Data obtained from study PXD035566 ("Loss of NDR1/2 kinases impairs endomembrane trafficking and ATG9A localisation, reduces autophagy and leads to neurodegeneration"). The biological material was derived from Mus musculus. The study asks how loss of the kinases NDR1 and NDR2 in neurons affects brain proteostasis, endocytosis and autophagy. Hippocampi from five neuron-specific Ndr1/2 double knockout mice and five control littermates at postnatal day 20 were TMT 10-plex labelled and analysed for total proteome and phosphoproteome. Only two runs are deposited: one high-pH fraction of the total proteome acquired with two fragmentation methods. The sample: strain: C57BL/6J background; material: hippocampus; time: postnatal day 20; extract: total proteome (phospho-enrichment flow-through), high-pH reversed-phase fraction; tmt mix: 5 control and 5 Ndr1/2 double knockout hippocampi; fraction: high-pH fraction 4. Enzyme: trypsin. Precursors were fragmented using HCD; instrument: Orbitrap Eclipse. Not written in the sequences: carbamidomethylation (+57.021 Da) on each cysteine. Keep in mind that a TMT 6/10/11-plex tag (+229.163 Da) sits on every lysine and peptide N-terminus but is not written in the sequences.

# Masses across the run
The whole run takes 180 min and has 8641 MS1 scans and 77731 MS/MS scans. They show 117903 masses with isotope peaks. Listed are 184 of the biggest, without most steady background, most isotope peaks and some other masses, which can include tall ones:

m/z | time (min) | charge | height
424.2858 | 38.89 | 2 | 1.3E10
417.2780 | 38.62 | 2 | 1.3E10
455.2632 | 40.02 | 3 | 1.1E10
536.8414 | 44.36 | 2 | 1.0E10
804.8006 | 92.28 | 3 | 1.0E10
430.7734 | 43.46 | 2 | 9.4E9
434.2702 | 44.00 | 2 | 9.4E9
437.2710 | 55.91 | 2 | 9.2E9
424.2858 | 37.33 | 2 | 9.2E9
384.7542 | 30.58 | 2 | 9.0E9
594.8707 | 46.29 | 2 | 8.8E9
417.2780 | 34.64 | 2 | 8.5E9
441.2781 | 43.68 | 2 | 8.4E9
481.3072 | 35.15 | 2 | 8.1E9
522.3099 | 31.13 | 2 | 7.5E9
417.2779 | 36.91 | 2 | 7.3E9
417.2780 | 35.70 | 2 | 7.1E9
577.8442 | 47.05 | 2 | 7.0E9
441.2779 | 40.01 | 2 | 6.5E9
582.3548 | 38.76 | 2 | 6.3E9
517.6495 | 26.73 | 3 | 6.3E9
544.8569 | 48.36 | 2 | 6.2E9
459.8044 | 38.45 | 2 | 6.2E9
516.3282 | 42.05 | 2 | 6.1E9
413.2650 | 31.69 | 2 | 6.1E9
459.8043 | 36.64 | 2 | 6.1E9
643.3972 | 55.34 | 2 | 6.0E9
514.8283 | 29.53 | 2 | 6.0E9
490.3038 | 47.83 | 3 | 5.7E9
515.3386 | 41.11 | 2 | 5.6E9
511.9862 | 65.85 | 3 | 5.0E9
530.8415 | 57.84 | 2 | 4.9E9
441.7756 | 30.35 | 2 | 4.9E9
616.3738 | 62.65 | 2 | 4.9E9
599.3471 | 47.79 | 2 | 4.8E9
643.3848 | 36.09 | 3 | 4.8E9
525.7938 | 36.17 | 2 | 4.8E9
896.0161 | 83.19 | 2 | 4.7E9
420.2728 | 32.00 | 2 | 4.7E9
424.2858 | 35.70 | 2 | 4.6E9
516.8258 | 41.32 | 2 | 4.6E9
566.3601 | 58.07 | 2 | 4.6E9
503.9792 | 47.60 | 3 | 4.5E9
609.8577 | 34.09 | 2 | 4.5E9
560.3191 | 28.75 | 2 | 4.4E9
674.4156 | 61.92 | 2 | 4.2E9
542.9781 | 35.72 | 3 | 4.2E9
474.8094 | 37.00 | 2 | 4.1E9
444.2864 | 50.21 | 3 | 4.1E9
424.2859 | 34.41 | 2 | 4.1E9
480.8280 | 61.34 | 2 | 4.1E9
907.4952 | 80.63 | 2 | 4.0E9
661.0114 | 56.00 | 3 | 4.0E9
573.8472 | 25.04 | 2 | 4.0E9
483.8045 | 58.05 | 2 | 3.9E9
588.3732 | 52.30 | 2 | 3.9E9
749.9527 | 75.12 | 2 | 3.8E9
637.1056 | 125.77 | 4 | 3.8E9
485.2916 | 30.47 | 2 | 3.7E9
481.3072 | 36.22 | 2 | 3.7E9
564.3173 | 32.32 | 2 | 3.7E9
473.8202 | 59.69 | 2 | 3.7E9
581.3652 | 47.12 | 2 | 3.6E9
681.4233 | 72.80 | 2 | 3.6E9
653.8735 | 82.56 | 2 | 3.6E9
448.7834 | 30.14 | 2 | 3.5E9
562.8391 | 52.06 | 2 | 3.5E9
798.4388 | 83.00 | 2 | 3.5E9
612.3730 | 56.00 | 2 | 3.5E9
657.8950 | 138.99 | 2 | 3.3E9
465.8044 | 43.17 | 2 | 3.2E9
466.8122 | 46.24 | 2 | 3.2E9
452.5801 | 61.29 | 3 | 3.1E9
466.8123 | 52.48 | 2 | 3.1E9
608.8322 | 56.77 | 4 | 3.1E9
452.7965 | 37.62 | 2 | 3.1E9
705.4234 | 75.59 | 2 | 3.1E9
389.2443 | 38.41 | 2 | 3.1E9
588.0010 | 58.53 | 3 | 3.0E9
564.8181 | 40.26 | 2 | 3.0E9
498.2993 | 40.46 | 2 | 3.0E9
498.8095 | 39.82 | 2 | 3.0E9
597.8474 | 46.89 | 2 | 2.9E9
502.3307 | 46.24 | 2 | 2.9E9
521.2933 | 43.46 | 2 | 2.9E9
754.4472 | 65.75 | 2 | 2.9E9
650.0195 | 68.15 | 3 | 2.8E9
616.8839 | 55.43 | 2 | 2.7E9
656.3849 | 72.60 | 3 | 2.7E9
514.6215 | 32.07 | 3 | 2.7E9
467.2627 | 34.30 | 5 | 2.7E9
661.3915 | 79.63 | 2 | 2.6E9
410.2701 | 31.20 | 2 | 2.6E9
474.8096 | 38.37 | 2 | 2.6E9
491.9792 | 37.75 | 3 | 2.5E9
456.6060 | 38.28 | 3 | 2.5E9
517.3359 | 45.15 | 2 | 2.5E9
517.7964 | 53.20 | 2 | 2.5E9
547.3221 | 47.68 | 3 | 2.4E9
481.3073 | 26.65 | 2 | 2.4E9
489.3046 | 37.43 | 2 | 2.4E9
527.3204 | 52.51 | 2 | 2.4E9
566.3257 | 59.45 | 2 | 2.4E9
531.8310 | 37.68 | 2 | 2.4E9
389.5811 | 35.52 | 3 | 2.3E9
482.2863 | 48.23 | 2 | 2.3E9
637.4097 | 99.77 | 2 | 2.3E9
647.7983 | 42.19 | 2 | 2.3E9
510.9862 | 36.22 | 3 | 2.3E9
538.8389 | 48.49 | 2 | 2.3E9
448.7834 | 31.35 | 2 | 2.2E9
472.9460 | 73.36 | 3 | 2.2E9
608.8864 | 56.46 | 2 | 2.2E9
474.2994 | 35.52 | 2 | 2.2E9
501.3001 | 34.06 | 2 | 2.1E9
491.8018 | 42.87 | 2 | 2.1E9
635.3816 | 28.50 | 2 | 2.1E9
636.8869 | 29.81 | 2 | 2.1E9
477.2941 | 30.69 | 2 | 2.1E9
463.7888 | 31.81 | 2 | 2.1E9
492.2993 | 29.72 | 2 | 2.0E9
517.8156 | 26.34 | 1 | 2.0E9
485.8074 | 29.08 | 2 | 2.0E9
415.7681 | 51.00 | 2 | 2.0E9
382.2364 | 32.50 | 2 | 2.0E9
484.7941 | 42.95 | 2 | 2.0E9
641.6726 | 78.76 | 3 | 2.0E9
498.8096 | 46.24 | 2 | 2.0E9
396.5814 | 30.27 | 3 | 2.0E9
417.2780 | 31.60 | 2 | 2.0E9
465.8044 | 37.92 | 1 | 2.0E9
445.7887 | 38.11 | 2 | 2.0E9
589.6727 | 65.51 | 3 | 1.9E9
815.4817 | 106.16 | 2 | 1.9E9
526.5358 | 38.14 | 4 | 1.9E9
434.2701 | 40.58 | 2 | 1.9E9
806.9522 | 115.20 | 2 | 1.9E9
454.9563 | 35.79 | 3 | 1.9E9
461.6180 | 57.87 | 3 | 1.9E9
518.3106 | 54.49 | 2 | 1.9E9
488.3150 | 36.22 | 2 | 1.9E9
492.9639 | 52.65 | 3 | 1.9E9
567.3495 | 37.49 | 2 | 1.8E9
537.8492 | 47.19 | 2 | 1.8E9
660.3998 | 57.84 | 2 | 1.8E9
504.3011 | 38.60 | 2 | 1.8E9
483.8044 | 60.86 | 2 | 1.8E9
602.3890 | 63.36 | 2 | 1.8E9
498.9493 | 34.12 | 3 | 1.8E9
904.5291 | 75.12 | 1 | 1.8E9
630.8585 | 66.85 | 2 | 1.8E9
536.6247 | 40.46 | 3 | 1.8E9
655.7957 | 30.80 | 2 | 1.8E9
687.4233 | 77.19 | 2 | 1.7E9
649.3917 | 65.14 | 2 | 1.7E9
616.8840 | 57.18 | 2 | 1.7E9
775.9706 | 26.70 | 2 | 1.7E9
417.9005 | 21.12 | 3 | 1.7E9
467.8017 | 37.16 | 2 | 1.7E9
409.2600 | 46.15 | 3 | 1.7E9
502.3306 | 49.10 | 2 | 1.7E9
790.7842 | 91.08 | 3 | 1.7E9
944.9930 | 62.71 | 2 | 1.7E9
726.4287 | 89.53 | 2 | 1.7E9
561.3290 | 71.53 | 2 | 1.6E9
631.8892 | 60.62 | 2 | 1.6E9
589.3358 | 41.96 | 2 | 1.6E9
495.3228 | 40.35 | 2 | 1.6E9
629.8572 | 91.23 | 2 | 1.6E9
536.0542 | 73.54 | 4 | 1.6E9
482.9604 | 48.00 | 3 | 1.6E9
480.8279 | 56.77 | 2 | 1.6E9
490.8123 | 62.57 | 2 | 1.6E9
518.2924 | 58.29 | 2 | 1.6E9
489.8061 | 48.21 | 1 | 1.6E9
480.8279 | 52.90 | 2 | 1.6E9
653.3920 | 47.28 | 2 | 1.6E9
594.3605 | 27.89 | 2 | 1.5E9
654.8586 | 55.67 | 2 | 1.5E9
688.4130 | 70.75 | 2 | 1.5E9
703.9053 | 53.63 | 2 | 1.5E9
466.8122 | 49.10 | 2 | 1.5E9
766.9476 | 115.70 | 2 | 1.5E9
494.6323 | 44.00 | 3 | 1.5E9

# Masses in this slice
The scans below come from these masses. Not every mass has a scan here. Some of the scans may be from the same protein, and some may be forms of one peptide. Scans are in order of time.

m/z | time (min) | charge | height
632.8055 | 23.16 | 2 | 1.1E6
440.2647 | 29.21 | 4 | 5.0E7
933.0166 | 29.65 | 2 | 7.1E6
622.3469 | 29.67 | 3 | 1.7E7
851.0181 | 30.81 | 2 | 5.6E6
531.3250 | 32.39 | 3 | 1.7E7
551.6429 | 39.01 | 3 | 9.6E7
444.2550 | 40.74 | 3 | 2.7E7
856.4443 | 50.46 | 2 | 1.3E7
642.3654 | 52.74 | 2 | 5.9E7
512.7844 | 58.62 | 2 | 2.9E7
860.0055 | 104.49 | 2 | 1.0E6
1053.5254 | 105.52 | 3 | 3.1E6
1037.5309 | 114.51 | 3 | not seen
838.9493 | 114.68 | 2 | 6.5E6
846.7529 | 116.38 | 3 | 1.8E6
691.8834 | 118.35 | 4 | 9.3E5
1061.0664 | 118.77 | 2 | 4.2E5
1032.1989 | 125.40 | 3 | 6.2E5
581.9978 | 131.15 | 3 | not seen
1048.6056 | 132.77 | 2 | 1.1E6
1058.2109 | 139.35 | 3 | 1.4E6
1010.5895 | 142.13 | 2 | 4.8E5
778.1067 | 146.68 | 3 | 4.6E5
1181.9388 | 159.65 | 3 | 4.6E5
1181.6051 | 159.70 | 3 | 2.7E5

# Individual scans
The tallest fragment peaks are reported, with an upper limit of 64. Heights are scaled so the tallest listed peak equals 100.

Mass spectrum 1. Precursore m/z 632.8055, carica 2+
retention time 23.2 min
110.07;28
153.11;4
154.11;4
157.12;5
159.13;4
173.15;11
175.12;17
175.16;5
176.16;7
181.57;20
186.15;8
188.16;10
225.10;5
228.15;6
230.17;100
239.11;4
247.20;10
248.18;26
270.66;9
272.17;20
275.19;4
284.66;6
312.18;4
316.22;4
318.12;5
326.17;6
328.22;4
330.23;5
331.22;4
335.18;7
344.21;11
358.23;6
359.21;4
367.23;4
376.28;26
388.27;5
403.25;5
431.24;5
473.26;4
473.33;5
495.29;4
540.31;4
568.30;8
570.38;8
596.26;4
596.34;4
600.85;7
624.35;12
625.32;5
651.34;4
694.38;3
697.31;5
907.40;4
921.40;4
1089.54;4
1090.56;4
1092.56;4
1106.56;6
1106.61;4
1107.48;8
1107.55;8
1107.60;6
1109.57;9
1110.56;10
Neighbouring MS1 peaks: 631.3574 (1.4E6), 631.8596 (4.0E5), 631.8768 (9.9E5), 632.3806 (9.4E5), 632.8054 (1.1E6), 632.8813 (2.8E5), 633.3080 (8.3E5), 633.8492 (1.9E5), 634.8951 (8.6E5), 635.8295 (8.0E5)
Hits:
1) NSHTFNCR: 99%
Protein: Nuclear receptor coactivator 1 (Ncoa1, P70365)
Annotation: 230.17 cleaved tag, 110.07 H immonium, 175.12 y1, 344.21 b1, 568.30 b3, 335.18 b4^2, 326.17 b4-H2O^2, 431.24 b2, 403.25 a2, 697.31 y5, 318.12 y2-NH3, 596.26 y4, 651.34 b4-H2O, 921.40 y7, 540.31 a3, 316.22 a1

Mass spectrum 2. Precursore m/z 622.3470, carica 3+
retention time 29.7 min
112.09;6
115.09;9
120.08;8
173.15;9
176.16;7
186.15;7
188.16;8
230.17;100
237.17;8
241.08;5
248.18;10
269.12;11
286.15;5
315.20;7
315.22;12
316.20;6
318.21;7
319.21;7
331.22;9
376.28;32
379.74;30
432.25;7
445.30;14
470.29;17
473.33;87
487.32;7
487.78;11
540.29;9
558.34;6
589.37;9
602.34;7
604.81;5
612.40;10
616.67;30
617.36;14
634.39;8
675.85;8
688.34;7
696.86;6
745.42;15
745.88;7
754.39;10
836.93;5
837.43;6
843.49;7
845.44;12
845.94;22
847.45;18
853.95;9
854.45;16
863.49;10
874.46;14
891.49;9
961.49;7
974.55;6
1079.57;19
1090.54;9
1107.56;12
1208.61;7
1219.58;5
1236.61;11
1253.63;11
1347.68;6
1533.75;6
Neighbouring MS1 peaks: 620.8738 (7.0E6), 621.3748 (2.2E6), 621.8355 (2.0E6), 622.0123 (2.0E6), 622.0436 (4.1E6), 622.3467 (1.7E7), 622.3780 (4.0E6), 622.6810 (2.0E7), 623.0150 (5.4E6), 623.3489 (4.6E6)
Hits:
1) TRFQESEERPK: 99%
Protein: Heat shock 70 kDa protein 4 (Hspa4, Q61316)
Annotation: 230.17 cleaved tag, 473.33 y2, 376.28 y1, 616.67 p-NH3^3, 379.74 y4^2, 1079.57 a7, 470.29 b2-NH3, 745.42 b4-NH3, 874.46 b5-NH3, 617.36 b3-NH3, 315.22 y3^2, 1107.56 b7, 487.78 y6^2, 1236.61 b8, 863.49 a5, 612.40 y3-NH3, 1090.54 b7-NH3, 891.49 b5, 331.22 b1, 634.39 b3, 120.08 F immonium, 237.17 y2^2, 961.49 b6-NH3, 688.34 b9-NH3^2, 1208.61 a8, 487.32 b2, 112.09 R-NH3 immonium, 696.86 b9^2, 974.55 y6, 1219.58 b8-NH3, 286.15 internal-ER

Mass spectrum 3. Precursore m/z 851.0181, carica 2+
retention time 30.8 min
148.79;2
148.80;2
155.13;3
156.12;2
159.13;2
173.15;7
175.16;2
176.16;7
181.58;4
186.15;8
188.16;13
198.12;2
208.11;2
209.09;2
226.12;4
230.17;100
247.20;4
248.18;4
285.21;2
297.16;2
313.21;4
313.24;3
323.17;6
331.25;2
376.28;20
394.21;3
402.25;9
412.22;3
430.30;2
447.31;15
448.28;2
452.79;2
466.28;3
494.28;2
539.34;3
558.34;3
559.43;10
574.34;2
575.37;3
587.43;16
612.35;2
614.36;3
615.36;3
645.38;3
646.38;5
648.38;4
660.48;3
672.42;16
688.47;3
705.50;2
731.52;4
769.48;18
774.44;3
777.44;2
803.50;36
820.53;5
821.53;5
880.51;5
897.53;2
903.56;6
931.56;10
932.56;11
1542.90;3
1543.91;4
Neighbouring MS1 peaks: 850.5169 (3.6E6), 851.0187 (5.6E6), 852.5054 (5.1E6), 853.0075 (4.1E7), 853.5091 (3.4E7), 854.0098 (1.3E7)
Hits:
1) KTDQPPQAK at M+1: 99%
Protein: Heat shock 70 kDa protein 4 (Hspa4, Q61316)
Annotation: 230.17 cleaved tag, 803.50 b3, 376.28 y1, 769.48 y5, 672.42 y4, 587.43 b1, 447.31 y2, 932.56 b4 M+1, 559.43 a1, 931.56 b4, 903.56 a4, 323.17 internal-QPP, 880.51 y6-NH3, 394.21 internal-PPQA, 575.37 y3, 688.47 b2, 660.48 a2, 466.28 b4^2, 558.34 y3-NH3, 297.16 internal-PQA, 897.53 y6

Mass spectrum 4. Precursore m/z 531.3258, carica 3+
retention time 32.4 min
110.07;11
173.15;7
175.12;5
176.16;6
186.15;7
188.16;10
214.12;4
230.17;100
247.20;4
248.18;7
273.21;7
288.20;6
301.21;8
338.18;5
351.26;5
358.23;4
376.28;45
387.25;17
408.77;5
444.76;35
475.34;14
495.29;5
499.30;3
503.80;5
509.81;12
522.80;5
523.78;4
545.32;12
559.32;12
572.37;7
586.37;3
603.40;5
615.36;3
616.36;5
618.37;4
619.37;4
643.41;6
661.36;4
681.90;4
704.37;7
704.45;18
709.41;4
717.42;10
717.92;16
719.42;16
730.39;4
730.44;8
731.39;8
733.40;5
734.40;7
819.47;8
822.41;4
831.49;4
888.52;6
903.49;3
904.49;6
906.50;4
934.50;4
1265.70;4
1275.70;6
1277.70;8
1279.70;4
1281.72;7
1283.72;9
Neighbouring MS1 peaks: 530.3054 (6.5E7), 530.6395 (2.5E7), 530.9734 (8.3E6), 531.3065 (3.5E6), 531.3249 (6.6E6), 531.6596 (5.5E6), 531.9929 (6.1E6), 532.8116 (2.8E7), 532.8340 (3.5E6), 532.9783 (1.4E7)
Hits:
1) AKDDTQVK: 99%
Protein: UDP-glucose:glycoprotein glucosyltransferase 1 (Uggt1, Q6P5E4)
Annotation: 230.17 cleaved tag, 376.28 y1, 444.76 b4^2, 704.45 y4, 387.25 b3^2, 475.34 y2, 559.32 b6^2, 301.21 b1, 819.47 y5, 273.21 a1, 888.52 b4, 603.40 y3, 495.29 b5^2, 934.50 y6, 586.37 y3-NH3

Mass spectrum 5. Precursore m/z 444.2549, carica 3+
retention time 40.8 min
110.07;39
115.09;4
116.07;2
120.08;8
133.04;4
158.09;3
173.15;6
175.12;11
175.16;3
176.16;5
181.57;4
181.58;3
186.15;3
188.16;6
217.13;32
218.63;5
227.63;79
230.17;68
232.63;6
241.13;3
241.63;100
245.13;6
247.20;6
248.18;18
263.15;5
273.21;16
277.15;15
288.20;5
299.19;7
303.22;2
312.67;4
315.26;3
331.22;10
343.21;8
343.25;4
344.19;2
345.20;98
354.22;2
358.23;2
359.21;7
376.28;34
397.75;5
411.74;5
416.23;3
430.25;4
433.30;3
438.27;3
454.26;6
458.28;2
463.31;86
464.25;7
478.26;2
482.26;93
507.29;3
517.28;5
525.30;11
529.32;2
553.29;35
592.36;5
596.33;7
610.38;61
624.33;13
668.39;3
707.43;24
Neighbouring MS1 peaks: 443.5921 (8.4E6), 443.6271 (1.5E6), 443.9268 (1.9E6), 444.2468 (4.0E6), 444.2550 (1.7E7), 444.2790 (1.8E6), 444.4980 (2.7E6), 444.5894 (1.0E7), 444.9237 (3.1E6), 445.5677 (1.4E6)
Hits:
1) N[+0.9840]HAAPFSK: 99%
Protein: Heat shock 70 kDa protein 4 (Hspa4, Q61316) (or a close relative)
Annotation: 241.63 b2^2, 345.20 b1, 482.26 b2, 463.31 y2, 230.17 cleaved tag, 610.38 y3, 110.07 H immonium, 553.29 b3, 376.28 y1, 217.13 internal-PF-CO, 707.43 y4, 277.15 b3^2, 624.33 b4, 525.30 a3, 120.08 F immonium, 464.25 b2-H2O, 596.33 a4, 454.26 a2, 232.63 b2-H2O^2, 245.13 internal-PF, 592.36 y3-H2O, 312.67 b4^2, 354.22 y4^2

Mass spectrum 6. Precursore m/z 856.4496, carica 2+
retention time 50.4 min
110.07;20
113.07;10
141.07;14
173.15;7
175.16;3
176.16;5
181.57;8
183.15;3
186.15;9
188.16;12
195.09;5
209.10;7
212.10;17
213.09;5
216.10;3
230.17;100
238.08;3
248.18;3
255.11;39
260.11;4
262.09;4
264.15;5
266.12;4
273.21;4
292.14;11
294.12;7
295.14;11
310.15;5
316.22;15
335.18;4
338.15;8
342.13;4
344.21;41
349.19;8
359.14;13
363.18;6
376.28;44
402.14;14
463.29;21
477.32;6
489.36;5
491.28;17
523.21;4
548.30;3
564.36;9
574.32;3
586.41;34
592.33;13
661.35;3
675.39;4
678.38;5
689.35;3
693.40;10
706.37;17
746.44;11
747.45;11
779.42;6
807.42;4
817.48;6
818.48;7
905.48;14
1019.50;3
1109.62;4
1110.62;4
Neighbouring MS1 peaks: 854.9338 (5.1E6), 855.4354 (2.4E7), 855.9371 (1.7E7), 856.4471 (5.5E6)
Hits:
1) NFTNTPDESTK: 99%
Protein: Protein IMPACT (Impact, O55091)
Annotation: 230.17 cleaved tag, 376.28 y1, 344.21 b1, 463.29 a2, 706.37 b4, 491.28 b2, 316.22 a1, 905.48 y6, 592.33 b3, 693.40 y4, 564.36 y3, 779.42 a5, 477.32 y2, 678.38 a4, 807.42 b5, 342.13 internal-PDE, 675.39 y4-H2O, 689.35 b4-NH3, 1019.50 b7, 574.32 b3-H2O

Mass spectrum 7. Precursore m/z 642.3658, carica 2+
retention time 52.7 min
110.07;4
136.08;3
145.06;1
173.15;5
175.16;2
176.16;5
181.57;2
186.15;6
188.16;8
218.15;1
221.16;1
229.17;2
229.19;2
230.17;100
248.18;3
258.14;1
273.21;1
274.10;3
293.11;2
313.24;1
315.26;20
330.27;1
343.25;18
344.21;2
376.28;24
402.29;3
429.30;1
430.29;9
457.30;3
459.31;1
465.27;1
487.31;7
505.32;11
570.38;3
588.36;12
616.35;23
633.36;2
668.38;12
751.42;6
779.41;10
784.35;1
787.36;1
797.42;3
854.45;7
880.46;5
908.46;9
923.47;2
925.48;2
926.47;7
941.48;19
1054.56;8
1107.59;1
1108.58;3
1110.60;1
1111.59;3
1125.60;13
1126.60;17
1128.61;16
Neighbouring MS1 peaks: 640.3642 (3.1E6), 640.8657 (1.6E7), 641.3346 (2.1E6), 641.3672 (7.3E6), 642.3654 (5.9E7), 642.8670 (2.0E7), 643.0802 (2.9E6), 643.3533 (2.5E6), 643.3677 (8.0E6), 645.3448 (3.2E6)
Hits:
1) LSGEYEK: 98%
Protein: Heat shock 70 kDa protein 4 (Hspa4, Q61316)
Annotation: 230.17 cleaved tag, 376.28 y1, 616.35 b4, 315.26 a1, 941.48 y6, 343.25 b1, 588.36 a4, 668.38 y3, 505.32 y2, 779.41 b5, 430.29 b2, 908.46 b6, 487.31 b3, 854.45 y5, 751.42 a5, 880.46 a6, 274.10 internal-SGE, 402.29 a2, 797.42 y4, 136.08 Y immonium, 293.11 internal-EY, 633.36 p-H2O^2, 923.47 y6-H2O, 459.31 a3, 145.06 internal-SG

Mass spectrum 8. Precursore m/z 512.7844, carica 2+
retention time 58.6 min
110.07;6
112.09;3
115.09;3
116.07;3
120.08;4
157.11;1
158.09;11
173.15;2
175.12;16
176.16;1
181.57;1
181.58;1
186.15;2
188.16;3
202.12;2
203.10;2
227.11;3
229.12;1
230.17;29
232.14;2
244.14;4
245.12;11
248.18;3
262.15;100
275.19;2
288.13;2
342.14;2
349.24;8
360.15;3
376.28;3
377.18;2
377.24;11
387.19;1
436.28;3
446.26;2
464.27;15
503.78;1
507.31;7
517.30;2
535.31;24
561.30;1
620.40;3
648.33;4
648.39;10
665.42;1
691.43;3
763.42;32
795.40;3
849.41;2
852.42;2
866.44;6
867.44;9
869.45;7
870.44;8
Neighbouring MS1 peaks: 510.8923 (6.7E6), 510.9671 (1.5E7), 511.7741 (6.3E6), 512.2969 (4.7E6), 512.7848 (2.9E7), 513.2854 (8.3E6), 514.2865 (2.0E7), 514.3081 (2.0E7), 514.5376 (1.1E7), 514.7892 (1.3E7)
Hits:
1) FSALDSR: 99%
Protein: UDP-glucose:glycoprotein glucosyltransferase 1 (Uggt1, Q6P5E4)
Annotation: 262.15 y2, 763.42 b5, 230.17 cleaved tag, 535.31 b3, 175.12 y1, 464.27 b2, 245.12 y2-NH3, 158.09 y1-NH3, 377.24 b1, 648.39 b4, 349.24 a1, 507.31 a3, 648.33 y6, 120.08 F immonium, 244.14 y2-H2O, 620.40 a4, 436.28 a2, 360.15 y3-NH3, 112.09 R-NH3 immonium, 517.30 b3-H2O, 446.26 b2-H2O, 377.18 y3, 561.30 y5, 387.19 internal-SALD, 503.78 p-H2O^2, 229.12 internal-LD, 157.11 y1-H2O

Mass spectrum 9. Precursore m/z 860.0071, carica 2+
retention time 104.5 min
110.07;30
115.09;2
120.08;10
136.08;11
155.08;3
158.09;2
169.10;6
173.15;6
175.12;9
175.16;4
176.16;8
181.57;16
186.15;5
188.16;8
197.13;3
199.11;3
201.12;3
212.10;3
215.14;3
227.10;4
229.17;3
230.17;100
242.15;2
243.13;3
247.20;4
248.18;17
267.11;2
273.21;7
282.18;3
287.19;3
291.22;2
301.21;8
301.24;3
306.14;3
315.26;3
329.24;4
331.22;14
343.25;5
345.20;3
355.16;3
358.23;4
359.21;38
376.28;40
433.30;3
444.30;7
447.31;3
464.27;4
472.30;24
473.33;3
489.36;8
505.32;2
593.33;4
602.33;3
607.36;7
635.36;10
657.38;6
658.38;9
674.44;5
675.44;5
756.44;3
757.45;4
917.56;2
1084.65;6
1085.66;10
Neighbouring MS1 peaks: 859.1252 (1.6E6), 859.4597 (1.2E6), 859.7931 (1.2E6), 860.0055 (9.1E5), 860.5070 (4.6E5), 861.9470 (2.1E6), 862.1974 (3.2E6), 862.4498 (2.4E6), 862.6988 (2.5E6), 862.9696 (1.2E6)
Hits:
1) ELYPALEGQLK: 99%
Protein: UDP-glucose:glycoprotein glucosyltransferase 1 (Uggt1, Q6P5E4)
Annotation: 230.17 cleaved tag, 376.28 y1, 359.21 b1, 472.30 b2, 331.22 a1, 136.08 Y immonium, 635.36 b3, 489.36 y2, 444.30 a2, 607.36 a3, 1084.65 y8, 674.44 y4, 282.18 internal-PAL

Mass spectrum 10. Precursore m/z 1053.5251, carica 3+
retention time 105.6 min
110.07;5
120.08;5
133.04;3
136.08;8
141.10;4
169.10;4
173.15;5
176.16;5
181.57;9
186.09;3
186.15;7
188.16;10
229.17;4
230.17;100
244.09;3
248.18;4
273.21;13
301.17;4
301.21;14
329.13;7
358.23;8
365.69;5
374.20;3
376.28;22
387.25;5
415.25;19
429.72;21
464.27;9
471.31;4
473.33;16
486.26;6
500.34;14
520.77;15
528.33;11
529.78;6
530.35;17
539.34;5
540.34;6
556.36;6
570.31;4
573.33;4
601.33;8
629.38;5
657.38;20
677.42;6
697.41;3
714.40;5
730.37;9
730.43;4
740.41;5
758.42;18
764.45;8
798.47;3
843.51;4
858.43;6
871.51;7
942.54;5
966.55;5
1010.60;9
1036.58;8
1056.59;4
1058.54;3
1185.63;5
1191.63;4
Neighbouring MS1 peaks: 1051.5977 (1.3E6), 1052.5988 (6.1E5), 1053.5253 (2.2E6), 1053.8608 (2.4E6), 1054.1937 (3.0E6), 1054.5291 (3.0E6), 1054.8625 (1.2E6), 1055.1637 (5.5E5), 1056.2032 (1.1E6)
Hits:
1) AGGIETIANEYSDRCTPACVSFGPK: 99%
Protein: Heat shock 70 kDa protein 4 (Hspa4, Q61316)
Annotation: 230.17 cleaved tag, 376.28 y1, 657.38 b5, 415.25 b3, 758.42 b6, 530.35 y3, 473.33 y2, 301.21 b1, 500.34 a4, 273.21 a1, 528.33 b4, 764.45 y5, 136.08 Y immonium, 358.23 b2, 329.13 internal-PAC, 871.51 b7, 677.42 y4, 740.41 b6-H2O, 942.54 b8, 629.38 a5, 120.08 F immonium, 1185.63 b10, 387.25 a3, 1056.59 b9, 843.51 a7, 1191.63 y9, 730.43 a6, 133.04 C(cam) immonium

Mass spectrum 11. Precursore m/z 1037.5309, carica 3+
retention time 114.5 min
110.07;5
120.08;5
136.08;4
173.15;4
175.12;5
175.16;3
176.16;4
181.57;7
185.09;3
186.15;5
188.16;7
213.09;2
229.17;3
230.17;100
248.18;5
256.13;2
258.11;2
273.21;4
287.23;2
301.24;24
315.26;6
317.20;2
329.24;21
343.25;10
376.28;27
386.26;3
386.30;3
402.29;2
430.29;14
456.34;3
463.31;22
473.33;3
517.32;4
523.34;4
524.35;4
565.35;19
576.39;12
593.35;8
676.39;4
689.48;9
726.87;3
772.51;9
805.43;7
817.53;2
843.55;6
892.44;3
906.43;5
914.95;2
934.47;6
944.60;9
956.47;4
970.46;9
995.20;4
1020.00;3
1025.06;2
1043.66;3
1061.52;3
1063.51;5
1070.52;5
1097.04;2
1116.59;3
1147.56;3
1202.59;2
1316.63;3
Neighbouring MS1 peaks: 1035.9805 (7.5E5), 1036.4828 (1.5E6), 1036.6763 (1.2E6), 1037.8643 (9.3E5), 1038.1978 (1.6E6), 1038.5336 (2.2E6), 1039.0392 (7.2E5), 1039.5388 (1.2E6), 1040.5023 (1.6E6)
Hits:
1) VTYM[+15.9949]EEERNFTTEQVTAM[+15.9949]LLSK: 90%
Protein: Heat shock 70 kDa protein 4 (Hspa4, Q61316)
Annotation: 230.17 cleaved tag, 376.28 y1, 301.24 a1, 463.31 y2, 329.24 b1, 565.35 a3, 430.29 b2, 576.39 y3, 944.60 y7-CH4SO, 772.51 y5-CH4SO, 689.48 y4, 593.35 b3, 805.43 b5-CH4SO, 934.47 b6-CH4SO, 843.55 y6-CH4SO, 1063.51 b7-CH4SO, 120.08 F immonium, 136.08 Y immonium, 676.39 b4-CH4SO, 1043.66 y8-CH4SO, 402.29 a2

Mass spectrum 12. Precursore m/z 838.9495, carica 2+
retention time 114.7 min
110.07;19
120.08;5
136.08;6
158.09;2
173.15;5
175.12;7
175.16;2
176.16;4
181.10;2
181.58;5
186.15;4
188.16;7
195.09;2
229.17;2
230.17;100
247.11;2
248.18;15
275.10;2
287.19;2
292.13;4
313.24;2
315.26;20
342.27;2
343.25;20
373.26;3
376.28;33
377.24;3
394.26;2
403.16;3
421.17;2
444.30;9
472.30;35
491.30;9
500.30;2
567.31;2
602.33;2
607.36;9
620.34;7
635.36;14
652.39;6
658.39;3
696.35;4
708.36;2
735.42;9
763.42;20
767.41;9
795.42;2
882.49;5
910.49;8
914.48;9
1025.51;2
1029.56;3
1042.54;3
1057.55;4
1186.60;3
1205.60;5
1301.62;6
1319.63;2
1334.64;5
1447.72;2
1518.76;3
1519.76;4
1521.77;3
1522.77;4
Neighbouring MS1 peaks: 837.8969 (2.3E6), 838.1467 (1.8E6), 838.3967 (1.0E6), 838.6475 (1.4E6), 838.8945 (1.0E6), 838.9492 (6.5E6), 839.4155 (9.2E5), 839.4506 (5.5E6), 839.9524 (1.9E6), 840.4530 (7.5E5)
Hits:
1) IEYQFFEDK: 99%
Protein: UDP-glucose:glycoprotein glucosyltransferase 1 (Uggt1, Q6P5E4)
Annotation: 230.17 cleaved tag, 472.30 b2, 376.28 y1, 343.25 b1, 315.26 a1, 763.42 b4, 635.36 b3, 444.30 a2, 491.30 y2, 914.48 y5, 767.41 y4, 735.42 a4, 607.36 a3, 910.49 b5, 620.34 y3, 1301.62 b8, 136.08 Y immonium, 120.08 F immonium, 882.49 a5, 1334.64 y8, 1205.60 y7, 292.13 internal-YQ, 1057.55 b6, 1186.60 b7, 1042.54 y6, 403.16 internal-EYQ-H2O, 1029.56 a6, 421.17 internal-EYQ, 602.33 y3-H2O, 1025.51 y6-NH3

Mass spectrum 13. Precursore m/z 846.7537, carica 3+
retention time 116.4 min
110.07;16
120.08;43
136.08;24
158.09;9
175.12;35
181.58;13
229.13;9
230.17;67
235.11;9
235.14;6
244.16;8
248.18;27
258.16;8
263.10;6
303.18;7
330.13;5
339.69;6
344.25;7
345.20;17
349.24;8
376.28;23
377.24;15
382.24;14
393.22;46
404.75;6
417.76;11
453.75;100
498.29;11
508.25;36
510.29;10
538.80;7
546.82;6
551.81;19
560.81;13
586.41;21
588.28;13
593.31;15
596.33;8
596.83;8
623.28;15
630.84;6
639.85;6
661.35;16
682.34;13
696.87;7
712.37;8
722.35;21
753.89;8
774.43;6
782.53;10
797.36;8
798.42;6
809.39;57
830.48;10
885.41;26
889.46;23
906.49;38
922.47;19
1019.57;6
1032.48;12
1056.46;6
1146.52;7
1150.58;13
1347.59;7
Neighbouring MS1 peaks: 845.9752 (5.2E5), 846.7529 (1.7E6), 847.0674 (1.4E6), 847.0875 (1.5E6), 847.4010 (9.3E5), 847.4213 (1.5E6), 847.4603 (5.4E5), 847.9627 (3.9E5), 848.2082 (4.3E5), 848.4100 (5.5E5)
Hits:
1) REYLDLTASNNFYVDDFAR: 99%
Protein: UDP-glucose:glycoprotein glucosyltransferase 1 (Uggt1, Q6P5E4)
Annotation: 453.75 b5^2, 230.17 cleaved tag, 393.22 y3, 120.08 F immonium, 906.49 b5, 508.25 y4, 175.12 y1, 885.41 y7, 136.08 Y immonium, 889.46 b5-NH3, 722.35 y6, 551.81 b7-H2O^2, 661.35 b3-NH3, 623.28 y5, 560.81 b7^2, 1032.48 y8, 498.29 b2-NH3, 510.29 b6^2, 229.13 y2-NH3, 158.09 y1-NH3, 235.11 internal-DF-CO, 753.89 b11^2, 596.83 b8^2 M+1, 596.33 b8^2, 258.16 b2^2, 696.87 b10^2, 1146.52 y9, 1347.59 y11, 339.69 b3^2, 1019.57 b6, 263.10 internal-DF, 630.84 b9-H2O^2, 774.43 b4-NH3, 639.85 b9^2, 330.13 internal-VDD
Probable second peptide in the scan: FTDTDLLDFGQCVDQNHQR (3+, m/z 846.73): 303.18 y2, 593.31 b3, 682.34 y5, 797.36 y6, 809.39 b5, 922.47 b6, 1056.46 y8, 1150.58 b8

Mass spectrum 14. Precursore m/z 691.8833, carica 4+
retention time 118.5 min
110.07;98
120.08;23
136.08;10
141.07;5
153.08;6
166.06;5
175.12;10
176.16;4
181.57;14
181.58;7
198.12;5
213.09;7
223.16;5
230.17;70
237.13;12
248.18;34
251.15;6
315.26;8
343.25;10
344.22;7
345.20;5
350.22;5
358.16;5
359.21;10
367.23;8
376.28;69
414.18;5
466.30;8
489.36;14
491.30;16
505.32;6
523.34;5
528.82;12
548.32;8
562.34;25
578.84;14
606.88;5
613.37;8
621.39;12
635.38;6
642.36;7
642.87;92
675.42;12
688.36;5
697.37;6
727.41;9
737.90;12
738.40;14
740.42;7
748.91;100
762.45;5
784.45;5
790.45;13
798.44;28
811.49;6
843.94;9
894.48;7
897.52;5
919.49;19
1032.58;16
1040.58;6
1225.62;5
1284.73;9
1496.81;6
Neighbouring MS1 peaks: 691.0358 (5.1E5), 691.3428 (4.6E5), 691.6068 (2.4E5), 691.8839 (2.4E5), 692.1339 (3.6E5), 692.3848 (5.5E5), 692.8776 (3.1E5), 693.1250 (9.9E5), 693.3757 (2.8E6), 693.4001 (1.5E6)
Hits:
1) ISLREVELDPDVHLEDIADK: 99%
Protein: Katanin p60 ATPase-containing subunit A-like 1 (Katnal1, Q8K0T4)
Annotation: 748.91 b11^2, 110.07 H immonium, 642.87 b9^2, 230.17 cleaved tag, 376.28 y1, 798.44 b12^2, 562.34 y3, 919.49 y6, 491.30 y2, 1032.58 y7, 790.45 y5, 675.42 y4, 528.82 b7^2, 237.13 internal-VH, 343.25 b1, 1284.73 b9, 315.26 a1, 213.09 internal-DP, 1496.81 b11, 811.49 b5-NH3, 251.15 internal-HL, 697.37 b16^3, 350.22 internal-VHL, 358.16 internal-EVE, 223.16 internal-HL-CO

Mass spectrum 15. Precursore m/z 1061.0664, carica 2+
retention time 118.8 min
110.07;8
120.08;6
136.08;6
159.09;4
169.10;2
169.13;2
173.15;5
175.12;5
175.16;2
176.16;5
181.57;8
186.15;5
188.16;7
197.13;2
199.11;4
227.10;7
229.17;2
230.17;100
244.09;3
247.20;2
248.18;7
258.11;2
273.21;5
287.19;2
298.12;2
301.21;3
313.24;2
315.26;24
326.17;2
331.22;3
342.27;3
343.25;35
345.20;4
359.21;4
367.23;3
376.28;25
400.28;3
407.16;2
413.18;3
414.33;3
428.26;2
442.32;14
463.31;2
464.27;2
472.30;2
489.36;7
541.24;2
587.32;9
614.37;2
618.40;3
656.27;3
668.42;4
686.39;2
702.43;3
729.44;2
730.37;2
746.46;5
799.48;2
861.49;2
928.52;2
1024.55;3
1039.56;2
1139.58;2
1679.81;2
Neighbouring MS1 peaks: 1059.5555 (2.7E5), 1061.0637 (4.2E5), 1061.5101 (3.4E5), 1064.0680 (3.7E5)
Hits:
1) IVPEWQDYDQEIK: 99%
Protein: UDP-glucose:glycoprotein glucosyltransferase 1 (Uggt1, Q6P5E4)
Annotation: 230.17 cleaved tag, 343.25 b1, 376.28 y1, 315.26 a1, 442.32 b2, 489.36 y2, 136.08 Y immonium, 746.46 y4, 159.09 W immonium, 668.42 b4, 414.33 a2, 618.40 y3, 656.27 internal-PEWQD, 1024.55 y6, 413.18 internal-PEW, 729.44 y4-NH3, 1139.58 y7, 326.17 internal-VPE, 541.24 internal-PEWQ, 1679.81 y11, 861.49 y5, 407.16 internal-QDY
Probable second peptide in the scan: EIDVLEFGESAPAASK (2+, m/z 1061.08): 463.31 y2, 472.30 b2, 587.32 b3, 686.39 b4, 702.43 y5, 799.48 b5, 928.52 b6

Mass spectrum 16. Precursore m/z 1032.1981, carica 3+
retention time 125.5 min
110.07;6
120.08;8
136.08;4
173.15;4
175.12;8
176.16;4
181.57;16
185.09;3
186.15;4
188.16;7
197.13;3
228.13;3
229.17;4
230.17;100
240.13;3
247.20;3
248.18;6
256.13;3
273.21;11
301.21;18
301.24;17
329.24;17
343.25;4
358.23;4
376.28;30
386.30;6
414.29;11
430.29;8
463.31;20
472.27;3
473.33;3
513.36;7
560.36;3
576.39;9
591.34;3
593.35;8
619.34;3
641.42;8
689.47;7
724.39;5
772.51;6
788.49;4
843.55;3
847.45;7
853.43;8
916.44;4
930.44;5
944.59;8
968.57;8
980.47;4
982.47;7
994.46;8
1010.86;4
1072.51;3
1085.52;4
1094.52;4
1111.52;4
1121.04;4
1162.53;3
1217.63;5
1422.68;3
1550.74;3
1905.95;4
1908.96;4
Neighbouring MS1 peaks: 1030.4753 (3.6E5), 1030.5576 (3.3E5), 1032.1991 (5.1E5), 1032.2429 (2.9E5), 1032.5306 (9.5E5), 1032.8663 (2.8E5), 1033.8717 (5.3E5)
Compared with scan 11, the neutral mass is about 16.00 Da lighter. Shared peaks include that scan's b1, b2, b3, y1, y2, y3 and y4.
Hits:
1) VTYMEEERNFTTEQVTAM[+15.9949]LLSK: 99%
Protein: Heat shock 70 kDa protein 4 (Hspa4, Q61316)
Annotation: 230.17 cleaved tag, 376.28 y1, 463.31 y2, 329.24 b1, 301.24 a1, 576.39 y3, 430.29 b2, 853.43 b5, 994.46 b14^2, 944.59 y7-CH4SO, 120.08 F immonium, 593.35 b3, 982.47 b6, 689.47 y4, 772.51 y5-CH4SO, 930.44 b13^2, 724.39 b4, 136.08 Y immonium, 1094.52 b16^2, 1111.52 b7, 1121.04 b17-H2O^2, 1085.52 b16-H2O^2, 1010.86 p-CH4SO^3, 843.55 y6-CH4SO
Probable second peptide in the scan: AIVQFLEINQSEEASR (2+, m/z 1032.05): 175.12 y1, 414.29 b2, 513.36 b3, 641.42 b4, 788.49 b5, 1162.53 y10, 1422.68 y12, 1550.74 y13

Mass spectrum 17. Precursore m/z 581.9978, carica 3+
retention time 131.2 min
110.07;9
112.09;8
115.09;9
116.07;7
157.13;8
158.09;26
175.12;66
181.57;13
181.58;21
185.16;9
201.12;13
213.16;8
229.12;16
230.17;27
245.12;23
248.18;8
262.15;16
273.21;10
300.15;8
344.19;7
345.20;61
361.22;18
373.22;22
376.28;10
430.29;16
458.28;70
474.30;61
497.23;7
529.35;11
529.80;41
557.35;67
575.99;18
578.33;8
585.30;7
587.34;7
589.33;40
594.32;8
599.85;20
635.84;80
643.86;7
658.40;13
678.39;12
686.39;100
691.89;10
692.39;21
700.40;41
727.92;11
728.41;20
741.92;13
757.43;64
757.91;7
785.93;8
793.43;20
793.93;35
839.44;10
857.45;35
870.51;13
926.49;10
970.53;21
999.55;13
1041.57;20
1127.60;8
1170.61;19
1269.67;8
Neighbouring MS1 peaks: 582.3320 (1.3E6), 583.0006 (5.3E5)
Hits:
1) DLVEALERDIVSR: 99%
Protein: Katanin p60 ATPase-containing subunit A-like 1 (Katnal1, Q8K0T4)
Annotation: 686.39 b4, 635.84 b9^2, 458.28 b2, 557.35 b3, 175.12 y1, 757.43 b5, 345.20 b1, 474.30 y4, 529.80 y9^2, 700.40 y12^2, 589.33 y5, 857.45 y7-NH3, 230.17 cleaved tag, 158.09 y1-NH3, 245.12 y2-NH3, 373.22 y6^2, 970.53 y8-NH3, 692.39 b10^2, 1041.57 y9-NH3, 728.41 y6-NH3, 1170.61 y10-NH3, 361.22 y3, 575.99 p-H2O^3, 229.12 internal-VE, 262.15 y2, 430.29 a2, 741.92 b11^2, 999.55 b7, 201.12 internal-VE-CO, 870.51 b6, 658.40 a4, 529.35 a3, 185.16 internal-LV-CO, 300.15 internal-VEA, 112.09 R-NH3 immonium, 578.33 b8^2, 1269.67 y11-NH3, 594.32 y10^2, 213.16 internal-LV, 643.86 y11^2, 344.19 y3-NH3

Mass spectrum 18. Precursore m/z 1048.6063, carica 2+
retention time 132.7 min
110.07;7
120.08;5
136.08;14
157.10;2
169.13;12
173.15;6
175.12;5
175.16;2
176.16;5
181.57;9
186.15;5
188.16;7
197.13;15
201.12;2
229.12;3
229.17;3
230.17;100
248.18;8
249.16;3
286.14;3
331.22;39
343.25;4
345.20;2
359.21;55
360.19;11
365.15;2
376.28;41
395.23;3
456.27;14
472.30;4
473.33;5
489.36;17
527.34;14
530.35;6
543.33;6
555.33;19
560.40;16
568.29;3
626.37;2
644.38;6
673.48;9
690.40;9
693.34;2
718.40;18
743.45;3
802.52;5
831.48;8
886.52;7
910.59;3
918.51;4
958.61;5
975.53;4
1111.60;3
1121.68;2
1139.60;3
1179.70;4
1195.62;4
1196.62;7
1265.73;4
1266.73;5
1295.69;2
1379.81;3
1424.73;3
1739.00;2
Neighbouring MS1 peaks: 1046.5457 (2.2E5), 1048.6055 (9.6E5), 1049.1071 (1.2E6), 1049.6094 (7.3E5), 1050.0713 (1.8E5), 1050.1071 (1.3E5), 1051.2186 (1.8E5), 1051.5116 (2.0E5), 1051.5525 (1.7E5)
Hits:
1) EPVYLSGYGVELAIK: 99%
Protein: UDP-glucose:glycoprotein glucosyltransferase 1 (Uggt1, Q6P5E4)
Annotation: 230.17 cleaved tag, 359.21 b1, 376.28 y1, 331.22 a1, 555.33 b3, 718.40 b4, 489.36 y2, 560.40 y3, 197.13 internal-PV, 136.08 Y immonium, 456.27 b2, 527.34 a3, 169.13 internal-PV-CO, 360.19 internal-PVY, 673.48 y4, 690.40 a4, 831.48 b5, 802.52 y5, 1266.73 y10 M+1, 958.61 y7, 975.53 b7, 1195.62 b9, 1265.73 y10, 918.51 b6, 286.14 internal-GVE, 229.12 internal-VE, 201.12 internal-LS, 1121.68 y8, 157.10 internal-GV, 365.15 internal-SGYG

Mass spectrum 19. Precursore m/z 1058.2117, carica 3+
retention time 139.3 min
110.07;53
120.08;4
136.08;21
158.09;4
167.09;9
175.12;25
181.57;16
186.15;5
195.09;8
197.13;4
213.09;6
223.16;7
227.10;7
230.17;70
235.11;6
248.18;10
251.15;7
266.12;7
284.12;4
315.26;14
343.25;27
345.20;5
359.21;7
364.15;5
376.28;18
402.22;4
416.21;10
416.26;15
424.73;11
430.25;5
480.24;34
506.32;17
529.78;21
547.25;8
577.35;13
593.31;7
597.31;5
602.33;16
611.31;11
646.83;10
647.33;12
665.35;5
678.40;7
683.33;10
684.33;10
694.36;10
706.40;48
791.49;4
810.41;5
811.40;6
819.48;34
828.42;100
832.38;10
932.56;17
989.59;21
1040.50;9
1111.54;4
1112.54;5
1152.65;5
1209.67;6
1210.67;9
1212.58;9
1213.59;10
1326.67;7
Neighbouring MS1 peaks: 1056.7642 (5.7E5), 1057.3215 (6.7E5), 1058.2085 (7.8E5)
Hits: unidentified

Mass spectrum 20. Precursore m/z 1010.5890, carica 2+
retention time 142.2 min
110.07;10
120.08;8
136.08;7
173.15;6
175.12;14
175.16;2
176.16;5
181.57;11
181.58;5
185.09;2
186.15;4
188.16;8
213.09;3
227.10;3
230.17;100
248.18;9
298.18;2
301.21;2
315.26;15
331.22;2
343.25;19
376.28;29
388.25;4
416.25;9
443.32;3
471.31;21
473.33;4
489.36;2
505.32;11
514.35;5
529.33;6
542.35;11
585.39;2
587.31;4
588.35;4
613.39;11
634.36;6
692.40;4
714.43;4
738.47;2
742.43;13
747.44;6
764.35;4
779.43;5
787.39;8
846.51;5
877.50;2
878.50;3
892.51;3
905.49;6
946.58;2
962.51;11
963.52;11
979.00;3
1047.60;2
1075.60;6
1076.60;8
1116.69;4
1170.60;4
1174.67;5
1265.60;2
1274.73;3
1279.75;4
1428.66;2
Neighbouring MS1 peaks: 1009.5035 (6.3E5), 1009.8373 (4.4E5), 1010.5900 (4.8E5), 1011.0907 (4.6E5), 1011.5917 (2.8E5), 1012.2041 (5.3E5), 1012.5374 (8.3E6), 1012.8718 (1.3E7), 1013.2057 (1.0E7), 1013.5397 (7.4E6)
Hits:
1) IQAAEYGLVVLEEK: 99%
Protein: Protein bicaudal D homolog 1 (Bicd1, Q8BR07)
Annotation: 230.17 cleaved tag, 376.28 y1, 471.31 b2, 343.25 b1, 315.26 a1, 742.43 b5, 505.32 y2, 613.39 b4, 963.52 b7 M+1, 542.35 b3, 962.51 b7, 1076.60 b8 M+1, 136.08 Y immonium, 747.44 y4, 1075.60 b8, 634.36 y3, 905.49 b6, 846.51 y5, 514.35 a3, 1174.67 b9, 714.43 a5, 443.32 a2, 878.50 a6 M+1, 1047.60 a8, 877.50 a6, 585.39 a4

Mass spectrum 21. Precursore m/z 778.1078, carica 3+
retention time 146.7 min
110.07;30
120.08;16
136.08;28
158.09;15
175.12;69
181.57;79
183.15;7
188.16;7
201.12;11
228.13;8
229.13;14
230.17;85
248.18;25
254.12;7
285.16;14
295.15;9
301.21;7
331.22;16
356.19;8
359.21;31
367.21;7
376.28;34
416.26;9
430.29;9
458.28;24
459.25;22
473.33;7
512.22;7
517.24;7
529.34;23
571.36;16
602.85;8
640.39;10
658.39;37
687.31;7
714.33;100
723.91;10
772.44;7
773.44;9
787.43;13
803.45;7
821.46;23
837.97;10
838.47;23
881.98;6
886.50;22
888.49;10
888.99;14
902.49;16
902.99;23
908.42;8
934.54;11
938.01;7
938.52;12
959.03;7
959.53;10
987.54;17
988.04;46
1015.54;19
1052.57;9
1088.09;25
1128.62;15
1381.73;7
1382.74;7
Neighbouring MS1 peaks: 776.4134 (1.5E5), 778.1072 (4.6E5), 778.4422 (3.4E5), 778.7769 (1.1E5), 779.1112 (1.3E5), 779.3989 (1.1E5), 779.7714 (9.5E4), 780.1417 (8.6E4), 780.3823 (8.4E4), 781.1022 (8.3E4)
Hits:
1) EVLSYLNRLEVEELGLAR: 99%
Protein: Testis-specific Y-encoded-like protein 5 (Tspyl5, Q69ZB3)
Annotation: 230.17 cleaved tag, 175.12 y1, 658.39 b4, 359.21 b1, 136.08 Y immonium, 458.28 b2, 902.99 b13^2 M+1, 529.34 y5, 821.46 b5, 886.50 y8, 1015.54 y9, 987.54 b15^2, 571.36 b3, 331.22 a1, 902.49 b13^2, 1128.62 y10, 158.09 y1-NH3, 229.13 y2-NH3, 787.43 y7, 938.52 y16^2 M+1, 934.54 b6, 201.12 internal-LS, 723.91 b10^2, 640.39 b4-H2O, 959.53 b14^2 M+1, 837.97 b12^2, 416.26 y4, 430.29 a2, 773.44 b11^2, 602.85 b8^2, 228.13 internal-LN, 803.45 b5-H2O, 959.03 b14^2, 1382.74 y12-NH3 M+1, 1381.73 y12-NH3, 938.01 y16^2, 772.44 p-NH3^3

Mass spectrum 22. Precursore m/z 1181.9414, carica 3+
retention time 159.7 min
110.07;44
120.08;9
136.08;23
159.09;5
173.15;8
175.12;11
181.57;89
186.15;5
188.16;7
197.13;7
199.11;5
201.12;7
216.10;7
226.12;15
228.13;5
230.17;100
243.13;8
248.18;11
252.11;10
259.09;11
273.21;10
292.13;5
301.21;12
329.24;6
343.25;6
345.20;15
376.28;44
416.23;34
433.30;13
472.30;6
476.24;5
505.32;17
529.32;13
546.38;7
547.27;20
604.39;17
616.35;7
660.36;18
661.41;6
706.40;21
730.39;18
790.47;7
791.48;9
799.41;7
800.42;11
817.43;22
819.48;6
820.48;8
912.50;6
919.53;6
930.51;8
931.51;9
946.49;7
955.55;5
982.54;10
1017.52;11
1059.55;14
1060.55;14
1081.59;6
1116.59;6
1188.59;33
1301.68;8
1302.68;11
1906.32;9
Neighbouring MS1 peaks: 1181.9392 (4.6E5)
Hits:
1) ADLSNSLEEIYVHNM[+15.9949]GESILYQWVEK at M+2: 95%
Protein: Protein IMPACT (Impact, O55091)
Annotation: 230.17 cleaved tag, 110.07 H immonium, 376.28 y1, 416.23 b2, 1188.59 b9, 136.08 Y immonium, 817.43 b6, 730.39 b5, 505.32 y2, 604.39 y3, 1060.55 b8 M+1, 1059.55 b8, 529.32 b3, 301.21 b1, 800.42 b6-H2O M+1, 1302.68 b10 M+1, 273.21 a1, 931.51 b7 M+1, 791.48 y4 M+1, 1301.68 b10, 930.51 b7, 799.41 b6-H2O, 616.35 b4, 790.47 y4, 912.50 b7-H2O, 1081.59 y6, 159.09 W immonium

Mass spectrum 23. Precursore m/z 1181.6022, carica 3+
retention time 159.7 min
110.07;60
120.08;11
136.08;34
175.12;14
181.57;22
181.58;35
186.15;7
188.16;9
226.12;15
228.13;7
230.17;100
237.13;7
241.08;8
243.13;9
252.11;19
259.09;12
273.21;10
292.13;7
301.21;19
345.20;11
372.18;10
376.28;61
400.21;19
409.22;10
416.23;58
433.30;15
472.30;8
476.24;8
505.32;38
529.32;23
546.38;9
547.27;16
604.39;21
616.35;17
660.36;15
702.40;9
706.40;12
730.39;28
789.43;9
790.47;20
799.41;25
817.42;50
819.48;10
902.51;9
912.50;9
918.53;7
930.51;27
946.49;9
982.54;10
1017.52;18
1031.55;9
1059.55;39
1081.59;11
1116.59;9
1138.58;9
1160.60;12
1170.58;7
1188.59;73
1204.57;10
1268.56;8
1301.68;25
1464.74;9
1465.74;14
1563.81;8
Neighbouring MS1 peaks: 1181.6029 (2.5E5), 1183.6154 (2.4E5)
Hits:
1) ADLSNSLEEIYVHNM[+15.9949]GESILYQWVEK at M+1: 95%
Protein: Protein IMPACT (Impact, O55091)
Annotation: 230.17 cleaved tag, 1188.59 b9, 376.28 y1, 110.07 H immonium, 416.23 b2, 817.42 b6, 1059.55 b8, 505.32 y2, 136.08 Y immonium, 730.39 b5, 930.51 b7, 1301.68 b10, 799.41 b6-H2O, 529.32 b3, 604.39 y3, 790.47 y4, 301.21 b1, 252.11 internal-HN, 616.35 b4, 1465.74 b11 M+1, 1160.60 a9, 259.09 internal-EE, 1081.59 y6, 273.21 a1, 372.18 internal-LEE, 912.50 b7-H2O, 243.13 internal-LE, 1464.74 b11, 902.51 a7, 702.40 a5, 1031.55 a8, 789.43 a6, 241.08 internal-EE-H2O, 1563.81 b12, 918.53 y5, 292.13 internal-YQ, 1170.58 b9-H2O, 237.13 internal-VH

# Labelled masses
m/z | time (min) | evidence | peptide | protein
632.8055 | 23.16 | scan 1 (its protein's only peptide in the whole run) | NSHTFNCR | Ncoa1 (rests on one peptide)
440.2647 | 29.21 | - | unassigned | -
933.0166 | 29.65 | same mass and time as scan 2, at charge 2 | TRFQESEERPK | Hspa4
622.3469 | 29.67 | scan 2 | TRFQESEERPK | Hspa4
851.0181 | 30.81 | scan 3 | KTDQPPQAK at M+1 | Hspa4
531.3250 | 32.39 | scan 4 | AKDDTQVK | Uggt1
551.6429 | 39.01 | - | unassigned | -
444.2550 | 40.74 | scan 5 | N[+0.9840]HAAPFSK | Hspa4 (or a close relative)
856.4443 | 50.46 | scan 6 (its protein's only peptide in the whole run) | NFTNTPDESTK | Impact (rests on one peptide)
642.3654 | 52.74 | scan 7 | LSGEYEK | Hspa4
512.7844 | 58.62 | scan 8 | FSALDSR | Uggt1
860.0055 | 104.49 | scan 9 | ELYPALEGQLK | Uggt1
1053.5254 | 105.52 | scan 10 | AGGIETIANEYSDRCTPACVSFGPK | Hspa4
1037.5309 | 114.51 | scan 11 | VTYM[+15.9949]EEERNFTTEQVTAM[+15.9949]LLSK | Hspa4
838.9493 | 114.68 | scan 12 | IEYQFFEDK | Uggt1
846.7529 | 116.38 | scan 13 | REYLDLTASNNFYVDDFAR | Uggt1
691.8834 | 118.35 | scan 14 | ISLREVELDPDVHLEDIADK | Katnal1
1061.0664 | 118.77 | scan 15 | IVPEWQDYDQEIK | Uggt1
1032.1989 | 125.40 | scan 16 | VTYMEEERNFTTEQVTAM[+15.9949]LLSK | Hspa4
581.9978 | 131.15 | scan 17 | DLVEALERDIVSR | Katnal1
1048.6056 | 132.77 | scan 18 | EPVYLSGYGVELAIK | Uggt1
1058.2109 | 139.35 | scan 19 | unassigned | -
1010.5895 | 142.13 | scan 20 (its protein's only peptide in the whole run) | IQAAEYGLVVLEEK | Bicd1 (rests on one peptide)
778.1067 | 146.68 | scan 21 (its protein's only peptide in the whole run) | EVLSYLNRLEVEELGLAR | Tspyl5 (rests on one peptide)
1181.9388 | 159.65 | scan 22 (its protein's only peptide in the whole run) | ADLSNSLEEIYVHNM[+15.9949]GESILYQWVEK at M+2 | Impact (rests on one peptide)
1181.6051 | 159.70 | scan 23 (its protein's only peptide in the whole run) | ADLSNSLEEIYVHNM[+15.9949]GESILYQWVEK at M+1 | Impact (rests on one peptide)

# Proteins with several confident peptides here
- Scans 2, 3, 5, 7, 10, 11 and 16: 6 peptides of Heat shock 70 kDa protein 4 (Hspa4, Q61316). These scans cover residues 20-44, 103-124, 423-430, 562-570, 633-639 and 688-698 of its 841 residues. 1 of the peptides could also come from a close relative.
- Scans 4, 8, 9, 12, 13, 15 and 18: 7 peptides of UDP-glucose:glycoprotein glucosyltransferase 1 (Uggt1, Q6P5E4). These scans cover residues 237-251, 257-264, 292-302, 704-729, 964-972 and 1509-1521 of its 1551 residues.
- Scans 6, 22 and 23: 2 peptides of Protein IMPACT (Impact, O55091). These scans cover residues 83-108 and 292-302 of its 318 residues.
- Scans 14 and 17: 2 peptides of Katanin p60 ATPase-containing subunit A-like 1 (Katnal1, Q8K0T4). These scans cover residues 187-199 and 390-409 of its 488 residues.